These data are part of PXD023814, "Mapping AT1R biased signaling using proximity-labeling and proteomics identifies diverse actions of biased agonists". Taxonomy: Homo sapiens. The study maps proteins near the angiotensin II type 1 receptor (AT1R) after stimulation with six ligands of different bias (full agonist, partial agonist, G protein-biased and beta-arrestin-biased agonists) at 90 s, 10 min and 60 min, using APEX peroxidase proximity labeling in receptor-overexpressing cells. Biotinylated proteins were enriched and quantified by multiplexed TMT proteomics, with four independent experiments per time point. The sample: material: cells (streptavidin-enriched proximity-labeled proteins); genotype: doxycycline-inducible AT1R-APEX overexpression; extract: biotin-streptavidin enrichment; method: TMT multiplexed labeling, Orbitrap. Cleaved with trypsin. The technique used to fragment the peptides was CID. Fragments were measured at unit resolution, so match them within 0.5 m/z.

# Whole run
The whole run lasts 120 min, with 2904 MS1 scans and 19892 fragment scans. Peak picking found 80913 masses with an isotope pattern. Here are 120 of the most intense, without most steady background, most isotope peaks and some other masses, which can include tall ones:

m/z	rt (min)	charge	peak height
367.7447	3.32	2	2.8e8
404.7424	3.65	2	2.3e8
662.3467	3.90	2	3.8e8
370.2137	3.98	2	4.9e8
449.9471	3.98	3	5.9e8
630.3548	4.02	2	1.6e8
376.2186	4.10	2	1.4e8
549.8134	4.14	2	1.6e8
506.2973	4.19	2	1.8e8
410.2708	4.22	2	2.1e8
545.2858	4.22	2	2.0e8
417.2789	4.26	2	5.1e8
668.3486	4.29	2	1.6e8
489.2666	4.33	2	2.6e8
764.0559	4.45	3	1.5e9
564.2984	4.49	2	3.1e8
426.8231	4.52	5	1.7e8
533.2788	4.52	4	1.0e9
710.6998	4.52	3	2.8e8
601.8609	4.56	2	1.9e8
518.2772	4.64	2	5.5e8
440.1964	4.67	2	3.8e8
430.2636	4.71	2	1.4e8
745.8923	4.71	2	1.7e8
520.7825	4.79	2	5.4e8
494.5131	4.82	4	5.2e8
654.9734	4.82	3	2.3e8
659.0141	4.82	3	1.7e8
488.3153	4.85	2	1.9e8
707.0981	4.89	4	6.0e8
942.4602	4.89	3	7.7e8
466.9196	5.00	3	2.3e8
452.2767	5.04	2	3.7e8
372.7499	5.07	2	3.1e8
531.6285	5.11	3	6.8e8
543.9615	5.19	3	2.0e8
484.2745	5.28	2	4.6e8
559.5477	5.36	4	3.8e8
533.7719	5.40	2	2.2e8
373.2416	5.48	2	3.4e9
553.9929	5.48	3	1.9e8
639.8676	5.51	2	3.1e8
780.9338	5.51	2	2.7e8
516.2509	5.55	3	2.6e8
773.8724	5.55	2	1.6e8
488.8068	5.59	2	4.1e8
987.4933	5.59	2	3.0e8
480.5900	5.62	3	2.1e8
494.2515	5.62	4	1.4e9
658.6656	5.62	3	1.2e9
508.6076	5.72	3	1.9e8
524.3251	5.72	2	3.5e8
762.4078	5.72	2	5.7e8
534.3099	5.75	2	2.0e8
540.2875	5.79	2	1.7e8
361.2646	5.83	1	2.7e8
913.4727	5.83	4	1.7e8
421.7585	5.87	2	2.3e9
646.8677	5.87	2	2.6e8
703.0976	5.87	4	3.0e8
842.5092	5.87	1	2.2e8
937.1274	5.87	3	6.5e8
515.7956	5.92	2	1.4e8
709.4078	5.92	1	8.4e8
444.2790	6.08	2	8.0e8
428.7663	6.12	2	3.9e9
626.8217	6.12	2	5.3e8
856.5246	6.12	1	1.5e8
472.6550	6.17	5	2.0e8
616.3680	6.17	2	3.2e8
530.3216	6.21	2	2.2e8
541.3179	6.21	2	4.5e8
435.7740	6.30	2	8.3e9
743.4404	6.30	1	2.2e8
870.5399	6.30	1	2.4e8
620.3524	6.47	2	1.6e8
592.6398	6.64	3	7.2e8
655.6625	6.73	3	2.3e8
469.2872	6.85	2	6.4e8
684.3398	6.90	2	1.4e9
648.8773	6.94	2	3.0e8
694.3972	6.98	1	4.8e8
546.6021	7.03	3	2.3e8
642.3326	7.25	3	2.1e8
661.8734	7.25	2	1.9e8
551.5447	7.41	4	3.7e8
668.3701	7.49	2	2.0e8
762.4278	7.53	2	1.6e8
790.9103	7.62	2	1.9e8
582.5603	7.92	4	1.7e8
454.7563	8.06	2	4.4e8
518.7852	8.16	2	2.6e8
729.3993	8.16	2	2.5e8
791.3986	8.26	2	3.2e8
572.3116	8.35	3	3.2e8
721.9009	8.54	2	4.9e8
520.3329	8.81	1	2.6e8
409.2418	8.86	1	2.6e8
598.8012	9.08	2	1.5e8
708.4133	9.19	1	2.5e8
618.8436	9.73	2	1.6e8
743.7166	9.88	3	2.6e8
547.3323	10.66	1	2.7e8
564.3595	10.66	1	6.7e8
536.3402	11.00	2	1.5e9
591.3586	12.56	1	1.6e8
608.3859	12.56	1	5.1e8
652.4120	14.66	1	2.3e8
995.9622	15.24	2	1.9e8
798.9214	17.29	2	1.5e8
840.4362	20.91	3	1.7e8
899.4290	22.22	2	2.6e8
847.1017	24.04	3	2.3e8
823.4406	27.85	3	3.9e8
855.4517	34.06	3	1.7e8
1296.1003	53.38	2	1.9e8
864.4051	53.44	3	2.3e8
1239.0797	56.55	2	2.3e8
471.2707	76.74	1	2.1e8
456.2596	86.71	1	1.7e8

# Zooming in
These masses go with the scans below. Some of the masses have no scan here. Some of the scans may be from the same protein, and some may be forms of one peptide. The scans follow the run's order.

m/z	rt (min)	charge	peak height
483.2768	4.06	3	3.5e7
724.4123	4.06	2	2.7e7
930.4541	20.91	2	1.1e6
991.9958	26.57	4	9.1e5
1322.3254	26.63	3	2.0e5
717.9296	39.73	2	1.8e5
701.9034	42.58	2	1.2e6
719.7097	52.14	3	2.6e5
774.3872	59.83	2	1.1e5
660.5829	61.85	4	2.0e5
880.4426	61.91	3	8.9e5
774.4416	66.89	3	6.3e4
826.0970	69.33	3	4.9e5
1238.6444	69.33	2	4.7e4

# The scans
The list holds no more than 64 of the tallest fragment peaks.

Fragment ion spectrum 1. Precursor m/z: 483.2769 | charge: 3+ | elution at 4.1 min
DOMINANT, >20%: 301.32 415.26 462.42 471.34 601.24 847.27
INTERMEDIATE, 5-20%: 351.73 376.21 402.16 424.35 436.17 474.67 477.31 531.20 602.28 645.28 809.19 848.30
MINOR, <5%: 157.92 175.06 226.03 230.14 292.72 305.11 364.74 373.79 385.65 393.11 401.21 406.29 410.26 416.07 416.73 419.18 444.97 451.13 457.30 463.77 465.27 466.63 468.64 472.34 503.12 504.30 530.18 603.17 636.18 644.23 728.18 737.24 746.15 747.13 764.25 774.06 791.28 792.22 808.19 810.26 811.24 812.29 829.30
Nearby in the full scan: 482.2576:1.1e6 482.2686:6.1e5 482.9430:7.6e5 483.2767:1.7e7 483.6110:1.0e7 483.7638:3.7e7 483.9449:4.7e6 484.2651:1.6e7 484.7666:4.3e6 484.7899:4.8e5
Peak annotations: 376.21 (y1 +K[TMT6plex]), 504.30 (y2 +Q), 601.24 (y3 +P), 301.32 (y3++), 351.73 (y4++ +T), 474.67 (y7++ +SGT), 645.28 (b5), 746.15 (b6 +T), 373.79 (b6++), 847.27 (b7 +T), 424.35 (b7++), 364.74 (b6-H2O++), 829.30 (b7-H2O), 415.26 (b7-H2O++), 463.77 (b8-H2O++), 477.31 (p-H2O+++), 602.28 (y3 isotope), 747.13 (b6 isotope), 848.30 (b7 isotope)
Proposed peptides:
  [TMT6plex]-EAASGTTPQK[TMT6plex]: 99%
Protein: Treacle protein (TCOF1, Q13428)

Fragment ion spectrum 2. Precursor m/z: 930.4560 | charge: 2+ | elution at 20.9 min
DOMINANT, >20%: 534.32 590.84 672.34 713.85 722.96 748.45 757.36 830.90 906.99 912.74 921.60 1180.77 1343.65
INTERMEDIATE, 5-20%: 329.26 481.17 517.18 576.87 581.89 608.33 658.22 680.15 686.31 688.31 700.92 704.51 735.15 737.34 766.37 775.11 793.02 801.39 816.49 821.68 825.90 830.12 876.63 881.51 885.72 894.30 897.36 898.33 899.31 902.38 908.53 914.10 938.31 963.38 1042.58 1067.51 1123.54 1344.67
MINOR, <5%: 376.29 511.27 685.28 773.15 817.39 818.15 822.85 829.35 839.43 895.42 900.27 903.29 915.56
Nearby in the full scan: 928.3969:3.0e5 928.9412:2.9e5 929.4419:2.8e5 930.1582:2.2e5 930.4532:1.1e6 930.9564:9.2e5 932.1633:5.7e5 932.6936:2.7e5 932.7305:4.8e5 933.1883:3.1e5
Peak annotations: 329.26 (y2 +FY), 517.18 (y4 +TS), 680.15 (y5 +Y), 608.33 (b3 +[TMT6plex]-QHL), 938.31 (b6 +DSQ), 1067.51 (b7 +E), 534.32 (b7++), 1180.77 (b8 +I), 590.84 (b8++), 1343.65 (b9 +Y), 672.34 (b9++), 722.96 (b10++ +T), 766.37 (b11++ +S), 921.60 (p-H2O++), 1344.67 (b9 isotope)
Proposed peptides:
  [TMT6plex]-QHLDSQEIYTSFY: 99%
Protein: USP6 N-terminal-like protein (USP6NL, Q92738)

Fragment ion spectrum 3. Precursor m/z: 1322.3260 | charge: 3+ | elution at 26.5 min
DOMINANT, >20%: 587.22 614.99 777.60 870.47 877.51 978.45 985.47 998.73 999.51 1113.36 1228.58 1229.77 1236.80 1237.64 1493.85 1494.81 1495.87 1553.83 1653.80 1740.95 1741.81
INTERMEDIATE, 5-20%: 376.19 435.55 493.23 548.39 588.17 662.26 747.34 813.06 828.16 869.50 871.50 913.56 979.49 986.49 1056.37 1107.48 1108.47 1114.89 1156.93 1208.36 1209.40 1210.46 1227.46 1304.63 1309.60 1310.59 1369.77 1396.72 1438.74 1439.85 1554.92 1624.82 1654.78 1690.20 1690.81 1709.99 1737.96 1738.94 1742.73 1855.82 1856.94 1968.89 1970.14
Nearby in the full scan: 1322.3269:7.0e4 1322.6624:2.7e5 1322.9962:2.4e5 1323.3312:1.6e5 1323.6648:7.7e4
Peak annotations: 376.19 (y1 +K[TMT6plex]), 548.39 (y3 +TA), 662.26 (y4 +N), 877.51 (y6 +SQ), 978.45 (y7 +T), 1107.48 (y8 +E), 1208.36 (y9 +T), 1309.60 (y10 +T), 1396.72 (y11 +S), 1493.85 (y12 +P), 747.34 (y12++), 1653.80 (y13 +C[Carbamidomethyl]), 1740.95 (y14 +S), 1855.82 (y15 +D), 1968.89 (y16 +L), 1114.89 (y19++ +SGD), 1690.20 (y30++), 587.22 (b1 +[TMT6plex]-K[TMT6plex]), 870.47 (b4 +PAD), 985.47 (b5 +D), 493.23 (b5++), 1228.58 (b7 +QD), 614.99 (b7++), 1438.74 (b9 +PI), 1553.83 (b10 +D), 777.60 (b10++), 1624.82 (b11 +A), 813.06 (b11++), 1737.96 (b12 +L), 869.50 (b12++), 999.51 (b15++ +SGD), 1156.93 (b18++ +LDS), 1236.80 (b19++ +C[Carbamidomethyl]), 1227.46 (b19-H2O++), 1113.36 (b17++ or b6), 588.17 (b1 isotope), 871.50 (b4 isotope), 979.49 (y7 isotope), 986.49 (b5 isotope), 1108.47 (y8 isotope), 1209.40 (y9 isotope), 1229.77 (b7 isotope), 1310.59 (y10 isotope), 1439.85 (b9 isotope), 1494.81 (y12 isotope), 1554.92 (b10 isotope), 1654.78 (y13 isotope), 1738.94 (b12 isotope), 1741.81 (y14 isotope), 1856.94 (y15 isotope)
Proposed peptides:
  [TMT6plex]-K[TMT6plex]PADDQDPIDALSGDLDSC[Carbamidomethyl]PSTTETSQNTAK[TMT6plex]: 99%
Protein: Calpastatin (CAST, P20810)

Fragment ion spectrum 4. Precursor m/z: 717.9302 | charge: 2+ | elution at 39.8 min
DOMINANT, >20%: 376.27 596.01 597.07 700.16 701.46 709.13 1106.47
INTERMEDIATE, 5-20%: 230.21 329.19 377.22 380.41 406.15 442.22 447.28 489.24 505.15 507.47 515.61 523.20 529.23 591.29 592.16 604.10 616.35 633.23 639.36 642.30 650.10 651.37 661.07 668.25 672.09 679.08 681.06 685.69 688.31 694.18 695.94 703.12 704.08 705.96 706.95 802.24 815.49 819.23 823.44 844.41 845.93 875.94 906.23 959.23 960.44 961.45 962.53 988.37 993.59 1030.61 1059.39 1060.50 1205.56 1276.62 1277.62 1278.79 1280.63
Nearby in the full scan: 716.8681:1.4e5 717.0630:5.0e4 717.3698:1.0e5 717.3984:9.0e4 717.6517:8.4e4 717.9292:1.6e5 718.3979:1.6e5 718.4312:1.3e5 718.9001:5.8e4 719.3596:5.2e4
Peak annotations: 376.27 (y1 +K[TMT6plex]), 447.28 (y2 +A), 633.23 (y3 +W), 819.23 (y4 +W), 906.23 (y5 +S), 993.59 (y6 +S), 1106.47 (y7 +L), 329.19 (b1 +[TMT6plex]-V), 442.22 (b2 +L), 529.23 (b3 +S), 616.35 (b4 +S), 988.37 (b6 +WW), 1059.39 (b7 +A), 960.44 (a6), 802.24 (b5 or y4-NH3), 709.13 (p-H2O++), 377.22 (y1 isotope)
Proposed peptides:
  [TMT6plex]-VLSSWWAK[TMT6plex]: 99%
Protein: DnaJ homolog subfamily C member 5 (DNAJC5, Q9H3Z4)

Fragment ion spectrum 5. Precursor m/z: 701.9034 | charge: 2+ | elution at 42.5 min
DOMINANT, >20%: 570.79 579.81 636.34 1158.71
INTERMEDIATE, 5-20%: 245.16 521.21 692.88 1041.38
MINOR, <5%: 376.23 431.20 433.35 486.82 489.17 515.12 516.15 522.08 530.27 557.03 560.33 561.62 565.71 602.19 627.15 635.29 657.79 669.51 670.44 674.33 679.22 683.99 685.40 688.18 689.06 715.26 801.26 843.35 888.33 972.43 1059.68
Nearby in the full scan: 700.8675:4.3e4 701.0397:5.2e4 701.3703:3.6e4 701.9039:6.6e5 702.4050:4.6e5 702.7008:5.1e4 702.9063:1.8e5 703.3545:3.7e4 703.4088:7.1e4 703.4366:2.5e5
Peak annotations: 245.16 (y2 +LL), 431.20 (y4 +SV), 688.18 (y6 +QE), 515.12 (b3 +[TMT6plex]-DGL), 715.26 (b5 +SI), 843.35 (b6 +Q), 972.43 (b7 +E), 1158.71 (b9 +SV), 692.88 (p-H2O++), 516.15 (b3 isotope), 689.06 (y6 isotope)
Proposed peptides:
  [TMT6plex]-DGLSIQESVLL: 99%
Protein: USP6 N-terminal-like protein (USP6NL, Q92738)

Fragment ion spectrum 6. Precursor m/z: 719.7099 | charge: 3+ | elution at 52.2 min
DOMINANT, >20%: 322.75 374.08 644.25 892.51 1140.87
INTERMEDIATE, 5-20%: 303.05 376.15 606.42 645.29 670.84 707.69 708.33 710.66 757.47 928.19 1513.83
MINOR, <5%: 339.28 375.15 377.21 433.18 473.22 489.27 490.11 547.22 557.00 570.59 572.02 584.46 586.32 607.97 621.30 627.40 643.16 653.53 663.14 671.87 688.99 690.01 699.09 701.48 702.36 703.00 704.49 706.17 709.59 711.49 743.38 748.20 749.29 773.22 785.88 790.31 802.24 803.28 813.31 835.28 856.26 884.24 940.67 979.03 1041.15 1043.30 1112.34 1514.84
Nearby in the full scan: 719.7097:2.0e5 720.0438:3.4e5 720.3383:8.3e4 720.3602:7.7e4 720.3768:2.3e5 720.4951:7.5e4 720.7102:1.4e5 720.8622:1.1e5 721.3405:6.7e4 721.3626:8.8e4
Peak annotations: 376.15 (y1 +K[TMT6plex]), 433.18 (y2 +G), 547.22 (y3 +N), 644.25 (y4 +P), 322.75 (y4++), 743.38 (y5 +V), 892.51 (y14++), 303.05 (b2 +[Acetyl]-ME), 374.08 (b3 +A), 813.31 (b7), 707.69 (b12++), 757.47 (b13++ +V), 375.15 (b3 isotope), 377.21 (y1 isotope), 645.29 (y4 isotope)
Proposed peptides:
  [Acetyl]-MEAPLQTEMVELVPNGK[TMT6plex]: 99%
Protein: Sodium-coupled neutral amino acid transporter 3 (SLC38A3, Q99624)

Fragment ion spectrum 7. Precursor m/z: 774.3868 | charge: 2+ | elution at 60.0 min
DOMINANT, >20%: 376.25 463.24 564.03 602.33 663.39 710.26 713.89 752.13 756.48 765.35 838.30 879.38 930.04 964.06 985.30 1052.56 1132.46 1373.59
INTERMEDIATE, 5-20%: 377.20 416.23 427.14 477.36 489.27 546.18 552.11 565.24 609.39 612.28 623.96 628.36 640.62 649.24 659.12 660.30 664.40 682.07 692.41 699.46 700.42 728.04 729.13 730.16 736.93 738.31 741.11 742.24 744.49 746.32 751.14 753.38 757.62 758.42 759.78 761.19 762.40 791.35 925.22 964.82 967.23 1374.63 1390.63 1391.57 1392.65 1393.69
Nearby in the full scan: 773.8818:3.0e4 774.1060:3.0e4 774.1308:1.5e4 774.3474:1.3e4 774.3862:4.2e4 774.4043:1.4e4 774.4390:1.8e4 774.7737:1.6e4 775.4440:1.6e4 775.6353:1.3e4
Peak annotations: 838.30 (y6), 985.30 (y7 +F), 1132.46 (y8 +F), 416.23 (b1 +[TMT6plex]-W), 1373.59 (b8), 710.26 (y5 or b3), 765.35 (p-H2O++), 1374.63 (b8 isotope)
Proposed peptides:
  [TMT6plex]-WFFQC[Carbamidomethyl]FLDR: 90%
Protein: USP6 N-terminal-like protein (USP6NL, Q92738)

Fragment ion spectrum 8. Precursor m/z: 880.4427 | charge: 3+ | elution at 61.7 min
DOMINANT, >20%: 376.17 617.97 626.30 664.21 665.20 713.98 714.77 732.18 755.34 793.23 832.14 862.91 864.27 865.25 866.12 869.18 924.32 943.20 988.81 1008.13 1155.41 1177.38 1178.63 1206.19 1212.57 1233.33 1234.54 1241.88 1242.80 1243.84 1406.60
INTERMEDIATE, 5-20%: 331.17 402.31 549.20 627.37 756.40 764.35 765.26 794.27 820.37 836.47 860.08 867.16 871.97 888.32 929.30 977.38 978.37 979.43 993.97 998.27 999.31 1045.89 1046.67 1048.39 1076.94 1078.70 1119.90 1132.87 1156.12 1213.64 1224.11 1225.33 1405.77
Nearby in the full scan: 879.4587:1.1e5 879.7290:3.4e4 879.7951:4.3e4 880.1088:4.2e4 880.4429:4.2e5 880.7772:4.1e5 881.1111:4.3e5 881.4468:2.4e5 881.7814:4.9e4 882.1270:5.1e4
Peak annotations: 376.17 (y1 +K[TMT6plex]), 626.30 (y3 +SY), 755.34 (y4 +E), 1234.54 (y8), 617.97 (y8++), 732.18 (y10++ +LD), 832.14 (y12++ +AE), 924.32 (y14++ +AI), 988.81 (y15++ +E), 1045.89 (y16++ +D), 1119.90 (y17++ +F), 1155.41 (y18++ +A), 331.17 (b1 +[TMT6plex]-T), 549.20 (b3 +AF), 664.21 (b4 +D), 793.23 (b5 +E), 864.27 (b6 +A), 977.38 (b7 +I), 1048.39 (b8 +A), 1177.38 (b9 +E), 943.20 (b15++), 1132.87 (b18++ +ESY), 765.26 (a5), 888.32 (y13++ or y5-H2O), 627.37 (y3 isotope)
Proposed peptides:
  [TMT6plex]-TAFDEAIAELDTLNEESYK[TMT6plex] and a sodium ion in place of a proton (+21.982 Da), position not fixed by the fragments: 90%
Protein: 14-3-3 protein beta/alpha (YWHAB, P31946)

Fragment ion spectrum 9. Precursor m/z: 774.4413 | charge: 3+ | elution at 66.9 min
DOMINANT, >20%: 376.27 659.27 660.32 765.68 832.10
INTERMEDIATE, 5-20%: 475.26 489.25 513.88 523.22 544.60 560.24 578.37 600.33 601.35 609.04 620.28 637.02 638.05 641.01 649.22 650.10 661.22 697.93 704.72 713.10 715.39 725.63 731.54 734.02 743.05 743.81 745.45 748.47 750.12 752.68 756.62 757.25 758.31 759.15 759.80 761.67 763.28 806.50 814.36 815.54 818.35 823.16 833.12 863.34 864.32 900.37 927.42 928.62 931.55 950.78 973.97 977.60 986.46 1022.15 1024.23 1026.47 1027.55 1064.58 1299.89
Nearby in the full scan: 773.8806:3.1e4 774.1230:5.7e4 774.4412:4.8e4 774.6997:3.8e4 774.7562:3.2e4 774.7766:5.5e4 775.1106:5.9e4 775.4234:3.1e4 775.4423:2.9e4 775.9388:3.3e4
Peak annotations: 376.27 (y1 +K[TMT6plex]), 659.27 (y3 +PW), 806.50 (y4 +F), 863.34 (y5 +G), 697.93 (y10++), 715.39 (b5), 814.36 (b6 +V), 927.42 (b7 +L), 1026.47 (b8 +V), 513.88 (b8++), 758.31 (b13++), 832.10 (b14++ +F), 641.01 (b11-H2O++), 660.32 (y3 isotope)
Proposed peptides:
  [TMT6plex]-GLTTLVLVNSAC[Carbamidomethyl]GFPWK[TMT6plex]: 99%
Protein: Constitutive coactivator of peroxisome proliferator-activated receptor gamma (FAM120B, Q96EK7)

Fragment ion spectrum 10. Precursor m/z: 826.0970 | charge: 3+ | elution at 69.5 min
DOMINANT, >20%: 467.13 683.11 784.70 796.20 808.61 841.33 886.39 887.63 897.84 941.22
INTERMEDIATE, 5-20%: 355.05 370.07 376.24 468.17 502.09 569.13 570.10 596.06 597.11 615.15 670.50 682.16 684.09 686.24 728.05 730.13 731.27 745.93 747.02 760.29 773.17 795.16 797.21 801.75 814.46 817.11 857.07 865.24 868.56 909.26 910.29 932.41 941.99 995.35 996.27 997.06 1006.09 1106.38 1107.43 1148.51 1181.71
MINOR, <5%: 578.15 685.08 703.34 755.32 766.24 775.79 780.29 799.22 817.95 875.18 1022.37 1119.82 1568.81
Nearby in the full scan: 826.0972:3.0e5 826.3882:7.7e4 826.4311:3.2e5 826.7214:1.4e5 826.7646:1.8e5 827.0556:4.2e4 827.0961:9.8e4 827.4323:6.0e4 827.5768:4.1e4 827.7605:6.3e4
Peak annotations: 370.07 (y3 +MGY), 467.13 (y4 +P), 596.06 (y5 +E), 683.11 (y6 +S), 796.20 (y7 +I), 909.26 (y8 +I), 1022.37 (y9 +I), 686.24 (b4), 773.17 (b5 +S), 886.39 (b6 +L), 670.50 (b10++), 784.70 (b12++ +DI), 841.33 (b13++ +I), 897.84 (b14++ +I), 941.22 (b15++ +S), 1148.51 (b19++), 578.15 (y5-H2O), 569.13 (b3-H2O), 755.32 (b5-H2O), 468.17 (y4 isotope), 684.09 (y6 isotope), 797.21 (y7 isotope)
Proposed peptides:
  [TMT6plex]-VEEVSLPEQVDIIISEPMGY: 99%
Protein: Histone-arginine methyltransferase CARM1 (CARM1, Q86X55)

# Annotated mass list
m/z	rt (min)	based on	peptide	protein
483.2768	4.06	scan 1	[TMT6plex]-EAASGTTPQK[TMT6plex]	TCOF1
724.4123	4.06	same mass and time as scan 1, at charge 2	[TMT6plex]-EAASGTTPQK[TMT6plex]	TCOF1
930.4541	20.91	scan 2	[TMT6plex]-QHLDSQEIYTSFY	USP6NL
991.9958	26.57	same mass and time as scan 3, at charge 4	[TMT6plex]-K[TMT6plex]PADDQDPIDALSGDLDSC[Carbamidomethyl]PSTTETSQNTAK[TMT6plex]	CAST
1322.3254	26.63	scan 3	[TMT6plex]-K[TMT6plex]PADDQDPIDALSGDLDSC[Carbamidomethyl]PSTTETSQNTAK[TMT6plex]	CAST
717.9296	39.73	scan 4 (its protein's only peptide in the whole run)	[TMT6plex]-VLSSWWAK[TMT6plex]	DNAJC5 (rests on one peptide)
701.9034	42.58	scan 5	[TMT6plex]-DGLSIQESVLL	USP6NL
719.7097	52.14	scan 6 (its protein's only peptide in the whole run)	[Acetyl]-MEAPLQTEMVELVPNGK[TMT6plex]	SLC38A3 (rests on one peptide)
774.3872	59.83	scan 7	[TMT6plex]-WFFQC[Carbamidomethyl]FLDR	USP6NL
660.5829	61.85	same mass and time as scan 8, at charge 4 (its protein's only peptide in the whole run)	[TMT6plex]-TAFDEAIAELDTLNEESYK[TMT6plex] plus a sodium ion in place of a proton (+21.982 Da), site not determined	YWHAB (rests on one peptide)
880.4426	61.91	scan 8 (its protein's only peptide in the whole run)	[TMT6plex]-TAFDEAIAELDTLNEESYK[TMT6plex] + a sodium ion in place of a proton (+21.982 Da) (site open)	YWHAB (rests on one peptide)
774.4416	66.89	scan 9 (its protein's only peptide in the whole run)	[TMT6plex]-GLTTLVLVNSAC[Carbamidomethyl]GFPWK[TMT6plex]	FAM120B (rests on one peptide)
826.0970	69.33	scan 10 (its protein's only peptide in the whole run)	[TMT6plex]-VEEVSLPEQVDIIISEPMGY	CARM1 (rests on one peptide)
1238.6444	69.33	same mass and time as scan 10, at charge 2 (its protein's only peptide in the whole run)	[TMT6plex]-VEEVSLPEQVDIIISEPMGY	CARM1 (rests on one peptide)

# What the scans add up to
- Scans 2, 5 and 7: 3 peptides of USP6 N-terminal-like protein (USP6NL, Q92738). These scans cover residues 251-263, 267-275 and 818-828 of its 828 residues.